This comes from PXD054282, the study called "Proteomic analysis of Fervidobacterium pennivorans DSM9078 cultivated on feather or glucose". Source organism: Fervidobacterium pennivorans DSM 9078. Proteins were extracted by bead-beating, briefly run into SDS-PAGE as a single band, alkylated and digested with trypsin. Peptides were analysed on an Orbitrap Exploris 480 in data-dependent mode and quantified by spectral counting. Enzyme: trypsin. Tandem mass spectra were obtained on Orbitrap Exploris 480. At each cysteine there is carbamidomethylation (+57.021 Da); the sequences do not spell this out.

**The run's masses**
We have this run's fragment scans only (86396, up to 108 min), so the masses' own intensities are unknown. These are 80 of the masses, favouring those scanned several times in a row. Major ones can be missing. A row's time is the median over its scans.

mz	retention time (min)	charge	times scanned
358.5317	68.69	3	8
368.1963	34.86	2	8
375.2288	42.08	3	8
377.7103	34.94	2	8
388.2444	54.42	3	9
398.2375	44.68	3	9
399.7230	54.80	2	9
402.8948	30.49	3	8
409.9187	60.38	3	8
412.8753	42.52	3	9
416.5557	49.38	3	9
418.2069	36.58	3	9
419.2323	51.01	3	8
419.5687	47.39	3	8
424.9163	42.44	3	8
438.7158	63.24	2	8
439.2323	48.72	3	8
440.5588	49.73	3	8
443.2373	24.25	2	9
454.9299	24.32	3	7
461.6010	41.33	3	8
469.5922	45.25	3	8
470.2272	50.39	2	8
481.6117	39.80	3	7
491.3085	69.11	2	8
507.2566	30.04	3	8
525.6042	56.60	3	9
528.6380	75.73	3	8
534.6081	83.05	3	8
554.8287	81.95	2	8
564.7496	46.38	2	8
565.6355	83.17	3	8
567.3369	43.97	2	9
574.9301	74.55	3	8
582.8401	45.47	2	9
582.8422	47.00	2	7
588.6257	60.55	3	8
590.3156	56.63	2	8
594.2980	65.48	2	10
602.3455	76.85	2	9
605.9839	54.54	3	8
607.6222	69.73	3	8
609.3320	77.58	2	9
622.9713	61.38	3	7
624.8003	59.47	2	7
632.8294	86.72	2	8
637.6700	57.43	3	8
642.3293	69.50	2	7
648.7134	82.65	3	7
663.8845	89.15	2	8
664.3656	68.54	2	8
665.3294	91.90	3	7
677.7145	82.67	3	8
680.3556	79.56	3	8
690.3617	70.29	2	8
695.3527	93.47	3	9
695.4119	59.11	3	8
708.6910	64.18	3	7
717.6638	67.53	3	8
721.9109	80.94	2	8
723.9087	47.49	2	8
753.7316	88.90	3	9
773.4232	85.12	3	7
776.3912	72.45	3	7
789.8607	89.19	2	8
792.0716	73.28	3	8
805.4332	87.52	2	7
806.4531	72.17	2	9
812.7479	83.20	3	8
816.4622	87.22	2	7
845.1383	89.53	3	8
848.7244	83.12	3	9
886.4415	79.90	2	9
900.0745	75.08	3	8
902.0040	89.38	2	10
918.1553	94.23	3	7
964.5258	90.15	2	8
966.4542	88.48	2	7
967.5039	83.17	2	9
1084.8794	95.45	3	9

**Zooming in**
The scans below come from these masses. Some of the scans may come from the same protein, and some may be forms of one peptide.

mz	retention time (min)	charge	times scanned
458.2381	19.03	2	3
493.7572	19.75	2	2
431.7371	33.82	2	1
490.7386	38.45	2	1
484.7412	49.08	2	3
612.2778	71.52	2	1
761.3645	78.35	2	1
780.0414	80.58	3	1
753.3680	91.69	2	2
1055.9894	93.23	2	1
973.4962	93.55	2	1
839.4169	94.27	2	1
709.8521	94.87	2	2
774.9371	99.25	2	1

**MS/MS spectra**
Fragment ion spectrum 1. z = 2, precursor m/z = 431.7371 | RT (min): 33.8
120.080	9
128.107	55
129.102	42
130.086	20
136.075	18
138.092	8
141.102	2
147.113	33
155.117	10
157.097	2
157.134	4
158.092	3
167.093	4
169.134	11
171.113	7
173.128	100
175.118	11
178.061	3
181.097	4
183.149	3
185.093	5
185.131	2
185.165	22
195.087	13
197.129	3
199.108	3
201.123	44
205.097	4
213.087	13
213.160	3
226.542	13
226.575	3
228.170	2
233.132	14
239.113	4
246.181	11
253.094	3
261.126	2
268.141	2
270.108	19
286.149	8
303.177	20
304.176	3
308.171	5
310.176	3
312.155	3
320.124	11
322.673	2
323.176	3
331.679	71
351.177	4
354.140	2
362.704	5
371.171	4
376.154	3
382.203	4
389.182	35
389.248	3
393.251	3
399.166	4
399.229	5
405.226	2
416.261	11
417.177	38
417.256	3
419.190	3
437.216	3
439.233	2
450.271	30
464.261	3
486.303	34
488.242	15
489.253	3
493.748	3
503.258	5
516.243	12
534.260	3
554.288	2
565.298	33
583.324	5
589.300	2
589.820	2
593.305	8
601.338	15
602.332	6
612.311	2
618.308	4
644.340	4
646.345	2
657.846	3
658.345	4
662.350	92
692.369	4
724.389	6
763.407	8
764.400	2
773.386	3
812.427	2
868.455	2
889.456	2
What it could be: {"VTPDGFVK": "99%"}
From: Carbohydrate-binding domain-containing protein (Ferpe_1456, H9UDD2)
Annotation:
120.080  Imm-F
129.102  y1-H2O
130.086  y1-NH3
147.113  y1
171.113  int. TP-CO
173.128  a2
181.097  int. TP-H2O
185.093  int. PD-CO
199.108  int. TP
201.123  b2
205.097  int. GF
213.087  int. PD
228.170  y2-H2O
246.181  y2
270.108  int. PDG
320.124  int. DGF
322.673  y6-H2O++
331.679  y6++
382.203  y7++
393.251  y3
417.177  int. PDGF
419.190  int. DGFV
450.271  y4
516.243  int. PDGFV
565.298  y5
644.340  y6-H2O
662.350  y6
Further peaks fit a co-eluting peptide: GVGHLEVNAIQR/3 at m/z 431.57, with b2 157.097, y1 175.118, y2 303.177, b4 351.177, y3 416.261, b5 464.261, b6 593.305, y5 601.338, b7 692.369

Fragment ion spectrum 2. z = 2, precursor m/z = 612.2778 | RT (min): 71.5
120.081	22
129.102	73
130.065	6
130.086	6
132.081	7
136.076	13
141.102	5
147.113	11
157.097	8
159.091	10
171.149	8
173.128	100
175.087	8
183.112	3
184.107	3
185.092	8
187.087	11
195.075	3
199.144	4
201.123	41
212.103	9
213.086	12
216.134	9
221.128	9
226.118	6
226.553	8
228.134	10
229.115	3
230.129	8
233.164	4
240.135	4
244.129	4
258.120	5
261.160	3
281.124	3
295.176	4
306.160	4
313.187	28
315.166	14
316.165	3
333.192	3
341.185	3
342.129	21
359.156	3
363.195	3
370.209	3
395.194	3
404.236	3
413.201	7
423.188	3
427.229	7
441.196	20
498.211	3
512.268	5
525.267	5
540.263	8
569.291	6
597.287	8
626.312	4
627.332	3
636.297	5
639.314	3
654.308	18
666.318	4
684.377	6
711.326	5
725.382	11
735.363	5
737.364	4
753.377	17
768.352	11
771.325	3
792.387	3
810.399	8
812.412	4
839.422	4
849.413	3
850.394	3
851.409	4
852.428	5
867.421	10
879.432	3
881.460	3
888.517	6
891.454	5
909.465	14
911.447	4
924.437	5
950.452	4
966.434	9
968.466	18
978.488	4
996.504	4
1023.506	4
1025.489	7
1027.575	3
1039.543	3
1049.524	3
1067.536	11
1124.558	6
What it could be: {"AWDNGFEAWK": "80%"}
From: Carbohydrate-binding domain-containing protein (Ferpe_1456, H9UDD2), if the peptide is right
Annotation:
120.081  Imm-F
129.102  y1-H2O
130.086  y1-NH3
147.113  y1
159.091  Imm-W
230.129  a2
258.120  b2
316.165  y2-NH3
333.192  y2
404.236  y3
737.364  y6
851.409  y7
966.434  y8

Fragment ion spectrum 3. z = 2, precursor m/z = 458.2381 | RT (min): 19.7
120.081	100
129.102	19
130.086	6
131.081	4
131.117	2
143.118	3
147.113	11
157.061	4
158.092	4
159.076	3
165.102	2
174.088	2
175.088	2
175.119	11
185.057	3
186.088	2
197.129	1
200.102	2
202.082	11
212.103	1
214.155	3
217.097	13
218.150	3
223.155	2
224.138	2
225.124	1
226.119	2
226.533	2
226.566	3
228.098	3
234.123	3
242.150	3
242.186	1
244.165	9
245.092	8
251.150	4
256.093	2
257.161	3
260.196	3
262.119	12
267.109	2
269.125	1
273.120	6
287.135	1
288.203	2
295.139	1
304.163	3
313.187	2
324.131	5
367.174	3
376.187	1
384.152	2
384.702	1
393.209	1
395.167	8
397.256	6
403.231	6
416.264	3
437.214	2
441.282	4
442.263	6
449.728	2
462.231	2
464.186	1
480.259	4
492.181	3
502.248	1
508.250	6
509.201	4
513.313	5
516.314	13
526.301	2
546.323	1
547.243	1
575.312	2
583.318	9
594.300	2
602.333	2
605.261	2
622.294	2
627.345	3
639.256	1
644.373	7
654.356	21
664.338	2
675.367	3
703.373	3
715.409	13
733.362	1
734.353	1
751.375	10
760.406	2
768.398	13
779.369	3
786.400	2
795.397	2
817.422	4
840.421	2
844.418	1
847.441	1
What it could be: {"FNAGEHIK": "99%"}
From: Carbohydrate-binding domain-containing protein (Ferpe_1456, H9UDD2)
Annotation:
120.081  Imm-F
129.102  y1-H2O
130.086  y1-NH3
147.113  y1
158.092  int. NA-CO
186.088  int. NA
223.155  int. HI-CO
234.123  a2
242.186  y2-H2O
245.092  b2-NH3
251.150  int. HI
260.196  y2
262.119  b2
267.109  int. EH
324.131  int. GEH
384.702  y7++
395.167  int. AGEH
397.256  y3
437.214  int. GEHI
449.728  p-NH3++
526.301  y4
583.318  y5
639.256  b6-NH3
654.356  y6
751.375  y7-NH3
768.398  y7

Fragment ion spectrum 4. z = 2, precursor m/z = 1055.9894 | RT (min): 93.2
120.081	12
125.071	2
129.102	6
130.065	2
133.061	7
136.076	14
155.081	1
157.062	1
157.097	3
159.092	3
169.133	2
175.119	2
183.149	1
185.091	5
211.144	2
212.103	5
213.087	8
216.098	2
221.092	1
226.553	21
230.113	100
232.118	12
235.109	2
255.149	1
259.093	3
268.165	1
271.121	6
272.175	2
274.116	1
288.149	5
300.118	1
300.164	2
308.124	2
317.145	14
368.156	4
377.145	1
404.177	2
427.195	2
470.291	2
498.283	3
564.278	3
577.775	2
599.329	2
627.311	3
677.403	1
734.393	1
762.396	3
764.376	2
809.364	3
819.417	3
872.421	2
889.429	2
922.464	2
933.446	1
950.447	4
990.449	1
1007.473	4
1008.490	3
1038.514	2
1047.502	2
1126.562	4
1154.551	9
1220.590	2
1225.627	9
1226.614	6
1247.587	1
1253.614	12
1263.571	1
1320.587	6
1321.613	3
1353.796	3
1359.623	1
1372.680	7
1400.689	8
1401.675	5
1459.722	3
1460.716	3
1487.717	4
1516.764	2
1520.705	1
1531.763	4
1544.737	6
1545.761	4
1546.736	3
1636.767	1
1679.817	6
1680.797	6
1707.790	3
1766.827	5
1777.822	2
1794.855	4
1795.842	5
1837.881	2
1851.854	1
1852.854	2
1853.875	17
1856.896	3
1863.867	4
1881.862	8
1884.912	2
What it could be: {"MRPITYGMGFVFSGYSSPN": "99%"}
From: DUF5723 domain-containing protein (Ferpe_0352, H9UAF0)
Annotation:
120.081  Imm-F
133.061  y1
136.076  Imm-Y
157.097  int. SP-CO
183.149  int. PI-CO
185.091  int. SP
211.144  int. PI
212.103  y2-H2O
213.087  y2-NH3
221.092  int. YG
230.113  y2
235.109  int. FS
271.121  b2-NH3
288.149  b2
300.118  y3-NH3
308.124  int. SGY
317.145  y3
404.177  y4
470.291  a4
498.283  b4
577.775  b10++
599.329  b5
627.311  b11++
762.396  b6
819.417  b7
990.449  b9-NH3
1007.473  b9
1154.551  b10
1225.627  a11
1253.614  b11
1372.680  a12
1400.689  b12
1459.722  a13
1460.716  a13 isotope
1487.717  b13
1544.737  b14
1707.790  b15
1853.875  a17
1863.867  b17-H2O
1881.862  b17

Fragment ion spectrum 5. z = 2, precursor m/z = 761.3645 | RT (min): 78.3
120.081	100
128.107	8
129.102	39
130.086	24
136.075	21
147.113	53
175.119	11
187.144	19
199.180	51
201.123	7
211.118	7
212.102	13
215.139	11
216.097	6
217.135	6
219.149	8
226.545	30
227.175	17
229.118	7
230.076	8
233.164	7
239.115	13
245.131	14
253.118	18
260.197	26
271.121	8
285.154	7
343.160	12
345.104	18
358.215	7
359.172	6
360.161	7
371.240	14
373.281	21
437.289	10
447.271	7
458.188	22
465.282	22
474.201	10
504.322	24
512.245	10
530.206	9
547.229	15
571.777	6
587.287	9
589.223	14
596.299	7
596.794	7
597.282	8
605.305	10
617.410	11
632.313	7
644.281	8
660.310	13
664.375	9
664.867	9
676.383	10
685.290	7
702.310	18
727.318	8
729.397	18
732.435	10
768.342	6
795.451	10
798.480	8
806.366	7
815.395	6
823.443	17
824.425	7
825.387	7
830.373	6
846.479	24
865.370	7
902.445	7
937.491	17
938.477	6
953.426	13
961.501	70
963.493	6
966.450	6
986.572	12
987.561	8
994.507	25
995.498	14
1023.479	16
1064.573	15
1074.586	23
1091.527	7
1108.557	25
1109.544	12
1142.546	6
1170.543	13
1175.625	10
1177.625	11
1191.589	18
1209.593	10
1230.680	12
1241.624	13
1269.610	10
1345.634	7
What it could be: {"MRPITYGM(+15.99)GFVFS": "40%"}
From: DUF5723 domain-containing protein (Ferpe_0352, H9UAF0), if the peptide is right
Annotation:
120.081  Imm-F
136.075  Imm-Y
253.118  y2
271.121  b2-NH3
512.245  b9++
685.290  y6-H2O
966.450  b8
1023.479  b9
1142.546  a10
1170.543  b10
1241.624  a11
1269.610  b11

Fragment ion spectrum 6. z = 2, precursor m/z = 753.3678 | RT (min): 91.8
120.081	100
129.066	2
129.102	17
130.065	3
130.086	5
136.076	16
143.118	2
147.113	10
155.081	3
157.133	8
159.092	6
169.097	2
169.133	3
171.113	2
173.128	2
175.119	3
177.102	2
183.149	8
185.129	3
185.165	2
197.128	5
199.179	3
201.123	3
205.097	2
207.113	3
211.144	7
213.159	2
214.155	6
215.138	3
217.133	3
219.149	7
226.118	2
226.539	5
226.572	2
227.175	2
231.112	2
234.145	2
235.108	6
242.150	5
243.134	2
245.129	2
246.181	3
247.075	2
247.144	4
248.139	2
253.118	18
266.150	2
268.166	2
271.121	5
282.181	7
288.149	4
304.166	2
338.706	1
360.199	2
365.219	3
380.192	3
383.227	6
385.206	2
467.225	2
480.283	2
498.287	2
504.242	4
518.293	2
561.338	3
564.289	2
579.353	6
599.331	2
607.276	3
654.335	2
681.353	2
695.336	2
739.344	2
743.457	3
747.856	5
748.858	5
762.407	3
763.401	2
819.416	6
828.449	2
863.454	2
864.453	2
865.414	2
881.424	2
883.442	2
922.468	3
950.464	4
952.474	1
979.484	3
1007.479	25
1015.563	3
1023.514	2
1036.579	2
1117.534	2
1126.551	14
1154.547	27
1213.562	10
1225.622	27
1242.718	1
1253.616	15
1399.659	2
Compared with scan 4, the neutral mass is about 605.24 Da lighter. Shared peaks include that scan's b2, b4, b5, b6, b7, b9, b10 and b11.
What it could be: {"MRPITYGMGFVFS": "99%"}
From: DUF5723 domain-containing protein (Ferpe_0352, H9UAF0)
Annotation:
120.081  Imm-F
136.076  Imm-Y
177.102  int. GF-CO
183.149  int. PI-CO
197.128  int. IT-H2O
205.097  int. GF
211.144  int. PI
215.138  int. IT
219.149  int. FV-CO
235.108  y2-H2O
247.144  int. FV
253.118  y2
271.121  b2-NH3
288.149  b2
304.166  int. GFV
385.206  b3
467.225  b8-NH3++
480.283  b4-H2O
498.287  b4
504.242  b9++
599.331  b5
762.407  b6
819.416  b7
922.468  a8
950.464  b8
979.484  a9
1007.479  b9
1126.551  a10
1154.547  b10
1225.622  a11
1253.616  b11

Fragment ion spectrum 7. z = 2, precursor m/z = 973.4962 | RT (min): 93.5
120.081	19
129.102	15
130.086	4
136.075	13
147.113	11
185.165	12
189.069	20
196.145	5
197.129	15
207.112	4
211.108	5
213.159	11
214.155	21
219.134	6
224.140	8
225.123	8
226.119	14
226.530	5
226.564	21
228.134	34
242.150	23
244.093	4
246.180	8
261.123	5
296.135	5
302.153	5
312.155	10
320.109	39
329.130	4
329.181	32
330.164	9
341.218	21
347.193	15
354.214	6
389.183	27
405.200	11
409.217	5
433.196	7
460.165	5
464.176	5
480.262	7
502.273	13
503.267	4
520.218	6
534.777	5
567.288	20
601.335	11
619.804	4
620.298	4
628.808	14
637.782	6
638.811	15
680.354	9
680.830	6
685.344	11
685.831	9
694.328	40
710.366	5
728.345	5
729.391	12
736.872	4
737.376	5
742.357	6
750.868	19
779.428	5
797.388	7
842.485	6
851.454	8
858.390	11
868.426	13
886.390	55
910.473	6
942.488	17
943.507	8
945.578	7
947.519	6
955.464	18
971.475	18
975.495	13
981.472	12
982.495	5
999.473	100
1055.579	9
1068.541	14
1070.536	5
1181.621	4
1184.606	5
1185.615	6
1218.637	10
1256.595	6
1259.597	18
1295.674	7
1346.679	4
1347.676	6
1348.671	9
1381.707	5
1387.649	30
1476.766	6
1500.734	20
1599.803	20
What it could be: {"MGMLSASAHIPYQLVQLS": "99%"}
From: DUF5723 domain-containing protein (Ferpe_0352, H9UAF0)
Annotation:
136.075  Imm-Y
189.069  b2
219.134  y2
296.135  int. SAH
302.153  int. GML
320.109  b3
329.181  y3-H2O
330.164  y3-NH3
341.218  int. QLV
347.193  y3
389.183  int. PYQ
405.200  a4
409.217  int. SAHI
433.196  b4
601.335  int. PYQLV
694.328  b13++
729.391  int. PYQLVQ
742.357  b14-NH3++
750.868  b14++
858.390  a9
886.390  b9
947.519  y8
971.475  a10
981.472  b10-H2O
999.473  b10
1259.597  b12
1387.649  b13
1500.734  b14
1599.803  b15

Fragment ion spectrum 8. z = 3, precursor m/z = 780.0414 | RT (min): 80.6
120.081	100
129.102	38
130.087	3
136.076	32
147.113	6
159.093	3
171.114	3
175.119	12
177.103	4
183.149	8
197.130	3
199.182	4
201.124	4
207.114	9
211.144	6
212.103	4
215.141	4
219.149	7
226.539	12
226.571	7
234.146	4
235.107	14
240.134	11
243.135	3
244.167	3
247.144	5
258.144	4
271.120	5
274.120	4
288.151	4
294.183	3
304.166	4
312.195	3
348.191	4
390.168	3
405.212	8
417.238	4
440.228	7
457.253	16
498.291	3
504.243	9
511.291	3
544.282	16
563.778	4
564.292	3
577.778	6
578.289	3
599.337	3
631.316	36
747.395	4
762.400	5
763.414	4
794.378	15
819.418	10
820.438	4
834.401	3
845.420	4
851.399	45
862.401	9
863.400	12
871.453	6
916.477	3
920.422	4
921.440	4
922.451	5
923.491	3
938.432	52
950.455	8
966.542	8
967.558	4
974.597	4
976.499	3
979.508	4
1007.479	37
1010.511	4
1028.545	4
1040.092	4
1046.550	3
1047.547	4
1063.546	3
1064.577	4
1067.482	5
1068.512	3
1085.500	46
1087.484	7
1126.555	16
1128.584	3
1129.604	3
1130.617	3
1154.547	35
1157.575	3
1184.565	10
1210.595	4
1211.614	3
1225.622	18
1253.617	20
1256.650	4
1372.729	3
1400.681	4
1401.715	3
Compared with scan 4, the neutral mass is about 227.14 Da heavier. The peaks in common include scan 4's b5, b6, b7, b9, b10, b10++, b11 and b12. Moved by the same mass: scan 4's y2 to 457.253 (y4 here), y3 to 544.282 (y5 here), y4 to 631.316 (y6 here).
What it could be: {"MRPITYGMGFVFSGYSSPNAR": "99%"}
From: DUF5723 domain-containing protein (Ferpe_0352, H9UAF0)
Annotation:
120.081  Imm-F
136.076  Imm-Y
175.119  y1
183.149  int. PI-CO
197.130  int. IT-H2O
207.114  int. FS-CO
211.144  int. PI
212.103  int. PN
215.141  int. IT
219.149  int. FV-CO
235.107  int. FS
247.144  int. FV
271.120  b2-NH3
288.151  b2
304.166  int. GFV
440.228  y4-NH3
457.253  y4
504.243  b9++
544.282  y5
577.778  b10++
599.337  b5
631.316  y6
762.400  b6
794.378  y7
819.418  b7
851.399  y8
920.422  y9-H2O
938.432  y9
950.455  b8
1007.479  b9
1067.482  y10-H2O
1085.500  y10
1126.555  a10
1154.547  b10
1184.565  y11
1225.622  a11
1253.617  b11
1400.681  b12

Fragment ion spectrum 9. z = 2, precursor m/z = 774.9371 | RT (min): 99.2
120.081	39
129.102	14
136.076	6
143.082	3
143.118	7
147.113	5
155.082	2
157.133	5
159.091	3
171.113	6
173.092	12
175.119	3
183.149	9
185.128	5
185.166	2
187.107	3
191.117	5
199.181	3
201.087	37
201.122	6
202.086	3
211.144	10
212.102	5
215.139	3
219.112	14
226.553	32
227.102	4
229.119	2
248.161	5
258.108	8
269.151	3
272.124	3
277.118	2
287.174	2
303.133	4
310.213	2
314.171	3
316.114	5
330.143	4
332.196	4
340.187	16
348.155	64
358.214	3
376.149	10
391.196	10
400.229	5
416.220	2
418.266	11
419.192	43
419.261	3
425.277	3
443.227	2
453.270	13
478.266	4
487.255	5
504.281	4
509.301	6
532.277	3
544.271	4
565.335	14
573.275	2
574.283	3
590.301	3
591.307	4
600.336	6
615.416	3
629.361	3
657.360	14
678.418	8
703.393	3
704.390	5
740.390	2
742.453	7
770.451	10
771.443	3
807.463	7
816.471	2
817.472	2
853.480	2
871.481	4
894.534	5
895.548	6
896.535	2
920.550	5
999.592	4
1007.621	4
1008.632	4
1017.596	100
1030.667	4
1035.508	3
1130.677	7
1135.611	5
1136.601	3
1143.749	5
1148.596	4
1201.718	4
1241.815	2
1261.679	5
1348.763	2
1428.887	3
What it could be: {"AEFAIPLEIFGITK": "99%"}
From: Carbohydrate-binding domain-containing protein (Ferpe_1456, H9UDD2)
Annotation:
120.081  Imm-F
129.102  y1-H2O
143.118  int. GI-CO
147.113  y1
157.133  int. AI-CO
171.113  int. GI
173.092  a2
183.149  int. IP-CO
185.128  int. AI
191.117  int. FA-CO
201.087  b2
211.144  int. IP
215.139  int. IT
219.112  int. FA
248.161  y2
277.118  int. EF
330.143  b3-H2O
332.196  int. FAI
340.187  int. PLE
348.155  b3
391.196  a4
418.266  y4
419.192  b4
453.270  int. IPLE
504.281  a5
509.301  y9++
532.277  b5
565.335  y5
600.336  int. PLEIF
657.360  int. PLEIFG
678.418  y6
807.463  y7
920.550  y8
999.592  y9-H2O
1017.596  y9
1130.677  y10
1201.718  y11

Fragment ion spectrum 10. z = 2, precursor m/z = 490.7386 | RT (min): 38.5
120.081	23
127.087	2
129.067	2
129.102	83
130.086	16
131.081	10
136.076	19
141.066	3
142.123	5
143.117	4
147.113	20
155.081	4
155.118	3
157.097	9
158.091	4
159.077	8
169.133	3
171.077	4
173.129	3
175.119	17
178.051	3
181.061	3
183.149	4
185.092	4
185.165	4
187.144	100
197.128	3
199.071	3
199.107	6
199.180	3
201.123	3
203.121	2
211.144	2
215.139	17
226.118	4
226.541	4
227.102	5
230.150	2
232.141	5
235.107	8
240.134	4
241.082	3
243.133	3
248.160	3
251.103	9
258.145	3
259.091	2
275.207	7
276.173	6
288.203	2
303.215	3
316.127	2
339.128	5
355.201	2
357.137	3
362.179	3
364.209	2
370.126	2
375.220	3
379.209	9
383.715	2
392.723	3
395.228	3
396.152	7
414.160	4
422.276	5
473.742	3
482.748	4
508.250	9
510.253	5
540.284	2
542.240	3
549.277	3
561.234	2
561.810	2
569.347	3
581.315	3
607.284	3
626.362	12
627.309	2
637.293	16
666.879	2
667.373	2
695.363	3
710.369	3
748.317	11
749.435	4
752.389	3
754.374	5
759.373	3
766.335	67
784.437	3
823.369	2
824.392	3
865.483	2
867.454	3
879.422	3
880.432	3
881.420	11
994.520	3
What it could be: not identified

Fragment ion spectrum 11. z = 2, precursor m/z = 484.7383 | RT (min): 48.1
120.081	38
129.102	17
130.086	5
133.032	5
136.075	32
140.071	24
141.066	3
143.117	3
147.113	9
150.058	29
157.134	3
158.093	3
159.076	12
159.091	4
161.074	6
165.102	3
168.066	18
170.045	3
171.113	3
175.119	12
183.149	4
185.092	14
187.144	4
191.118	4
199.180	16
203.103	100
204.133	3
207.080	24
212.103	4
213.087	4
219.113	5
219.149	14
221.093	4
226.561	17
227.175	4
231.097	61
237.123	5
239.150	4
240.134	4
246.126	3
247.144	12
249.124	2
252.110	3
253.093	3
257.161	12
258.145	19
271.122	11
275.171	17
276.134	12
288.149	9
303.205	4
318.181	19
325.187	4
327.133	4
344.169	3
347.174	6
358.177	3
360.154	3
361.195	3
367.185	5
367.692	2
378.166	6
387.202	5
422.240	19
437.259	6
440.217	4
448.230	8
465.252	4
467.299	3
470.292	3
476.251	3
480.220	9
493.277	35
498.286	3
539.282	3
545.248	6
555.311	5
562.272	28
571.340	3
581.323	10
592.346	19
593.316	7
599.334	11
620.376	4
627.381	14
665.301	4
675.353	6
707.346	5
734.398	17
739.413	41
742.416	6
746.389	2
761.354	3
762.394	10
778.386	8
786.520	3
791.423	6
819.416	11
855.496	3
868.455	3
Compared with scan 6, this peptide measures about 537.26 Da lighter. The peaks in common include scan 6's b2, b4, b5, b6 and b7.
What it could be: {"MRPITYGM": "65%"}
From: DUF5723 domain-containing protein (Ferpe_0352, H9UAF0), if the peptide is right
Annotation:
136.075  Imm-Y
150.058  y1
207.080  y2
271.122  b2-NH3
288.149  b2
470.292  a4
498.286  b4
571.340  a5
581.323  b5-H2O
599.334  b5
734.398  a6
762.394  b6
791.423  a7
819.416  b7

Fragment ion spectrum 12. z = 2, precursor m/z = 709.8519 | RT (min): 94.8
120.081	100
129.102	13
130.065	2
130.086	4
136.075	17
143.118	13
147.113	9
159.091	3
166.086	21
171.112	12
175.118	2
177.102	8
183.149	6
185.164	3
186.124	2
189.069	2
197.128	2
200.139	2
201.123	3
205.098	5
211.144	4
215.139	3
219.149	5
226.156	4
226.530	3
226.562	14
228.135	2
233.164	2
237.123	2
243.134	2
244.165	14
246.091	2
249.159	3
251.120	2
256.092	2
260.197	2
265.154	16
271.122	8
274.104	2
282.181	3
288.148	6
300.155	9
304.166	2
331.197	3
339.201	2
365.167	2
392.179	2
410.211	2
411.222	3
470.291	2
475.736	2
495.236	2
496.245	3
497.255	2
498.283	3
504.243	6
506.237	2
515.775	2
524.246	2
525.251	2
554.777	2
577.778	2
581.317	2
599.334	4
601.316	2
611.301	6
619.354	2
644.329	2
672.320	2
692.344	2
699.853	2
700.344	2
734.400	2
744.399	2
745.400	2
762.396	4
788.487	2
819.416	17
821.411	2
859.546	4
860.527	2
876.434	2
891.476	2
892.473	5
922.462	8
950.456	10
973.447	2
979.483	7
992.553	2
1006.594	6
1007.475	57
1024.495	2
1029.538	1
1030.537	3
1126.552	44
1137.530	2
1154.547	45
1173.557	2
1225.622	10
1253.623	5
Relative to scan 6, this peptide measures about 87.03 Da lighter. Shared peaks include that scan's b5, b6, b7, b8, b9, b9++, b10 and b11. Shifted by that mass: that scan's y2 to 166.086 (y1 here).
What it could be: {"MRPITYGMGFVF": "99%"}
From: DUF5723 domain-containing protein (Ferpe_0352, H9UAF0)
Annotation:
120.081  Imm-F
136.075  Imm-Y
166.086  y1
177.102  int. GF-CO
183.149  int. PI-CO
189.069  int. GM
197.128  int. IT-H2O
205.098  int. GF
211.144  int. PI
215.139  int. IT
246.091  int. GMG
265.154  y2
271.122  b2-NH3
288.148  b2
304.166  int. GFV
410.211  b7++
470.291  a4
475.736  b8++
495.236  b9-H2O++
498.283  b4
504.243  b9++
577.778  b10++
581.317  b5-H2O
599.334  b5
644.329  y11++
734.400  a6
762.396  b6
819.416  b7
922.462  a8
950.456  b8
979.483  a9
1007.475  b9
1126.552  a10
1137.530  b10-NH3
1154.547  b10
1225.622  a11
1253.623  b11

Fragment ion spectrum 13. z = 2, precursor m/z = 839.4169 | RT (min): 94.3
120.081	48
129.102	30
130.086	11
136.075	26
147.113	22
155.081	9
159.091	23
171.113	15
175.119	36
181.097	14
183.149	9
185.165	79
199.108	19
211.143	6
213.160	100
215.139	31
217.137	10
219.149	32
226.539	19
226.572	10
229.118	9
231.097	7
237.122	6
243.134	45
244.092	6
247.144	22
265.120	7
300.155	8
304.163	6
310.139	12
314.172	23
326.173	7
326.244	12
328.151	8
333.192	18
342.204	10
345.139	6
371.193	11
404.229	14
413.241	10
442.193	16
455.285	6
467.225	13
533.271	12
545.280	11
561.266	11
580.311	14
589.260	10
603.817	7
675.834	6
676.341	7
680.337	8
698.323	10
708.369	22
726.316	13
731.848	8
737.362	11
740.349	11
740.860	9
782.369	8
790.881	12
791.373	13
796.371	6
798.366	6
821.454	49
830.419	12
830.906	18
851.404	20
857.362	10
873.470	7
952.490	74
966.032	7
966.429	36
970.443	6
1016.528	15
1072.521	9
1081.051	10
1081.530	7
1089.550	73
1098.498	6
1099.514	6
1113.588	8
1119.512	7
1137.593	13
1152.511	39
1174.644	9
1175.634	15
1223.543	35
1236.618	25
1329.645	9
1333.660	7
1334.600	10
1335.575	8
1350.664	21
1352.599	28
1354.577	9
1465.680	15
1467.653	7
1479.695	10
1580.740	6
What it could be: {"LVIEAWDNGFEAWK": "99%"}
From: Carbohydrate-binding domain-containing protein (Ferpe_1456, H9UDD2)
Annotation:
120.081  Imm-F
129.102  y1-H2O
130.086  y1-NH3
147.113  y1
159.091  Imm-W
185.165  a2
213.160  b2
314.172  int. IEA
326.244  b3
333.192  y2
342.204  int. VIE
404.229  y3
413.241  int. VIEA
455.285  b4
533.271  y4
680.337  y5
737.362  y6
830.419  p-H2O++
830.906  p-NH3++
851.404  y7
966.429  y8
1152.511  y9
1223.543  y10
1335.575  y11-NH3
1352.599  y11
1465.680  y12

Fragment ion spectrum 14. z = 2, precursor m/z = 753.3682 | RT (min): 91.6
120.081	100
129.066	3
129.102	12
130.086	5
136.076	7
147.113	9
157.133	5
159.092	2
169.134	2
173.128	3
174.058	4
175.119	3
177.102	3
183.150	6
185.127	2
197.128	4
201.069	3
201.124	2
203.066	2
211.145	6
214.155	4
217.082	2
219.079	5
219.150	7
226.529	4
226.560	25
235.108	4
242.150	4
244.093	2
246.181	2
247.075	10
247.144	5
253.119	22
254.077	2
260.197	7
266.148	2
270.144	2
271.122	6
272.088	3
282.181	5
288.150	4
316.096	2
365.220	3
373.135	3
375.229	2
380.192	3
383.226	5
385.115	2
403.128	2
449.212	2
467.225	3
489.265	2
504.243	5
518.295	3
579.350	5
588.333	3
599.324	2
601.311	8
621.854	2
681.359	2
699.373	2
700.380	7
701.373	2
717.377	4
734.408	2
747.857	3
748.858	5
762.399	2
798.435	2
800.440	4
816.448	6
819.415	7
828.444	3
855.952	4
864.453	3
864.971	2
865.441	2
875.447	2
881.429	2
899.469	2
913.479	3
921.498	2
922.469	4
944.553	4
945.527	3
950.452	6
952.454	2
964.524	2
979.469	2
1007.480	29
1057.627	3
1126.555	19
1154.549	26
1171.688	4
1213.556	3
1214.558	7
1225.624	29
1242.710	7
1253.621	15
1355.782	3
The same precursor as scan 6 and at about the same time. Shared peaks include scan 6's b6, b7, b8, b9, b9++, b10, b11 and y2.
What it could be: {"MRPITYGMGFVFS": "99%"}
From: DUF5723 domain-containing protein (Ferpe_0352, H9UAF0)
Annotation:
120.081  Imm-F
136.076  Imm-Y
235.108  y2-H2O
253.119  y2
271.122  b2-NH3
288.150  b2
467.225  b8-NH3++
504.243  b9++
599.324  b5
762.399  b6
819.415  b7
922.469  a8
950.452  b8
1007.480  b9
1126.555  a10
1154.549  b10
1225.624  a11
1253.621  b11

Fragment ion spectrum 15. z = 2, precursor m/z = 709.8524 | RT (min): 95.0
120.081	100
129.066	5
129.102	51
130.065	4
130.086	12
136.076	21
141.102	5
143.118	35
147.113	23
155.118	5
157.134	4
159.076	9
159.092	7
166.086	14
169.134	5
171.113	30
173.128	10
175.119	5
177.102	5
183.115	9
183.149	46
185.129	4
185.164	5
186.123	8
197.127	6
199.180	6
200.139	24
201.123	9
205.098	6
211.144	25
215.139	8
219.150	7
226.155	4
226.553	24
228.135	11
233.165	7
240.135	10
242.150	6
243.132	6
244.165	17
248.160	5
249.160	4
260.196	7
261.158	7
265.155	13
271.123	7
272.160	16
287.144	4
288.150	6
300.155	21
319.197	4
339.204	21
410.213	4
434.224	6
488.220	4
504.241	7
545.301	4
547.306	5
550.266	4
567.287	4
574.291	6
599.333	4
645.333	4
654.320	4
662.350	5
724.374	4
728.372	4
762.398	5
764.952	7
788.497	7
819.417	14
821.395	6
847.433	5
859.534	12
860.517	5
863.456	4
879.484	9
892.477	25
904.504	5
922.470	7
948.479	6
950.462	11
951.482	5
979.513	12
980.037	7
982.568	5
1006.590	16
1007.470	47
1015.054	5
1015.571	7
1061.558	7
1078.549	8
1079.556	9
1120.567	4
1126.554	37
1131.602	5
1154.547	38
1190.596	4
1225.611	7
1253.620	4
The same precursor as scan 12 and at about the same time. Recurring here: that scan's b7++, b8, b9, b9++, b10, b11, y1 and y2.
What it could be: {"MRPITYGMGFVF": "99%"}
From: DUF5723 domain-containing protein (Ferpe_0352, H9UAF0)
Annotation:
120.081  Imm-F
136.076  Imm-Y
166.086  y1
265.155  y2
271.123  b2-NH3
288.150  b2
410.213  b7++
504.241  b9++
599.333  b5
762.398  b6
819.417  b7
922.470  a8
950.462  b8
1007.470  b9
1126.554  a10
1154.547  b10
1253.620  b11

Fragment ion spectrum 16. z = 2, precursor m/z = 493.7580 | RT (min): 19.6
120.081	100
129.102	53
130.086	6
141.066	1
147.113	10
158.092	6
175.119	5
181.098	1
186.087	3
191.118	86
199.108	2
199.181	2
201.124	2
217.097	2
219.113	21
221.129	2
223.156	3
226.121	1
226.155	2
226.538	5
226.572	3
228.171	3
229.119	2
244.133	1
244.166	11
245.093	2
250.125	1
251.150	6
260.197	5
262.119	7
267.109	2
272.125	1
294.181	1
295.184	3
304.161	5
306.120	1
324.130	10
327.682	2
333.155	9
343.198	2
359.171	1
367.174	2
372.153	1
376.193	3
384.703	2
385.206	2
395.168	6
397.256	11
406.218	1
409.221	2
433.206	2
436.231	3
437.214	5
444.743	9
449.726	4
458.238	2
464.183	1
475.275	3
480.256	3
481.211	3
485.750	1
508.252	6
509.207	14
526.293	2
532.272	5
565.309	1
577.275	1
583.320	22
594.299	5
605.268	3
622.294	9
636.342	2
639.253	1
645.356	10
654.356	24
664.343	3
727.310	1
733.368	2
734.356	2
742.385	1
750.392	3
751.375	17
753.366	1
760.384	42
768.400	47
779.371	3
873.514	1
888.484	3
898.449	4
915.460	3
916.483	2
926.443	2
Relative to scan 3, the neutral mass is about 71.04 Da heavier. Recurring here: scan 3's y1, y2, y3, y4, y5, y6, y7 and y7++. Moved by the same mass: scan 3's b2 to 333.155 (b3 here).
What it could be: {"AFNAGEHIK": "99%"}
From: Carbohydrate-binding domain-containing protein (Ferpe_1456, H9UDD2)
Annotation:
120.081  Imm-F
129.102  y1-H2O
130.086  y1-NH3
147.113  y1
158.092  int. NA-CO
186.087  int. NA
191.118  a2
219.113  b2
223.156  int. HI-CO
251.150  int. HI
260.197  y2
262.119  int. FN
267.109  int. EH
306.120  int. GEH-H2O
324.130  int. GEH
327.682  y6++
333.155  b3
372.153  int. NAGE
376.193  y7-NH3++
384.703  y7++
395.168  int. AGEH
397.256  y3
437.214  int. GEHI
449.726  y8-NH3++
458.238  y8++
526.293  y4
565.309  y5-H2O
583.320  y5
636.342  y6-H2O
654.356  y6
727.310  b7
750.392  y7-H2O
751.375  y7-NH3
768.400  y7
898.449  y8-NH3
915.460  y8
Further peaks fit a co-eluting peptide: VKDLVEER/2 at m/z 494.28, with y1 175.119, b2 228.171, y2 304.161, b3 343.198, y3 433.206, y4 532.272, y5 645.356, y6 760.384, y7 888.484

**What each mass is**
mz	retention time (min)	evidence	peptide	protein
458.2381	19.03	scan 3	FNAGEHIK	Carbohydrate-binding domain-containing protein (H9UDD2)
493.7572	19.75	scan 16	AFNAGEHIK	Carbohydrate-binding domain-containing protein (H9UDD2)
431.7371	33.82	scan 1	VTPDGFVK	Carbohydrate-binding domain-containing protein (H9UDD2)
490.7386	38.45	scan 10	unlabelled	-
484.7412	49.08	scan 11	MRPITYGM (uncertain)	DUF5723 domain-containing protein (H9UAF0), if the peptide is right
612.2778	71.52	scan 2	AWDNGFEAWK (uncertain)	Carbohydrate-binding domain-containing protein (H9UDD2), if the peptide is right
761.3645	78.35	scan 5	MRPITYGM(+15.99)GFVFS (only a guess)	DUF5723 domain-containing protein (H9UAF0), if the peptide is right
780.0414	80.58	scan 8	MRPITYGMGFVFSGYSSPNAR	DUF5723 domain-containing protein (H9UAF0)
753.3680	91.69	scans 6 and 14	MRPITYGMGFVFS	DUF5723 domain-containing protein (H9UAF0)
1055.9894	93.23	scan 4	MRPITYGMGFVFSGYSSPN	DUF5723 domain-containing protein (H9UAF0)
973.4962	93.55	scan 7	MGMLSASAHIPYQLVQLS	DUF5723 domain-containing protein (H9UAF0)
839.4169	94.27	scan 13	LVIEAWDNGFEAWK	Carbohydrate-binding domain-containing protein (H9UDD2)
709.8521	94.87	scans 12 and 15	MRPITYGMGFVF	DUF5723 domain-containing protein (H9UAF0)
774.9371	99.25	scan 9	AEFAIPLEIFGITK	Carbohydrate-binding domain-containing protein (H9UDD2)

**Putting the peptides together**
- Scans 1, 3, 9, 13 and 16: 5 peptides of Carbohydrate-binding domain-containing protein (Ferpe_1456, H9UDD2). These scans cover residues 124-145 and 153-175 of its 235 residues. Scan 2 may belong here too.
- Scans 4, 6, 7, 8, 12, 14 and 15: 5 peptides of DUF5723 domain-containing protein (Ferpe_0352, H9UAF0). These scans cover residues 107-127 and 135-152 of its 390 residues. Scans 5 and 11 may belong here too.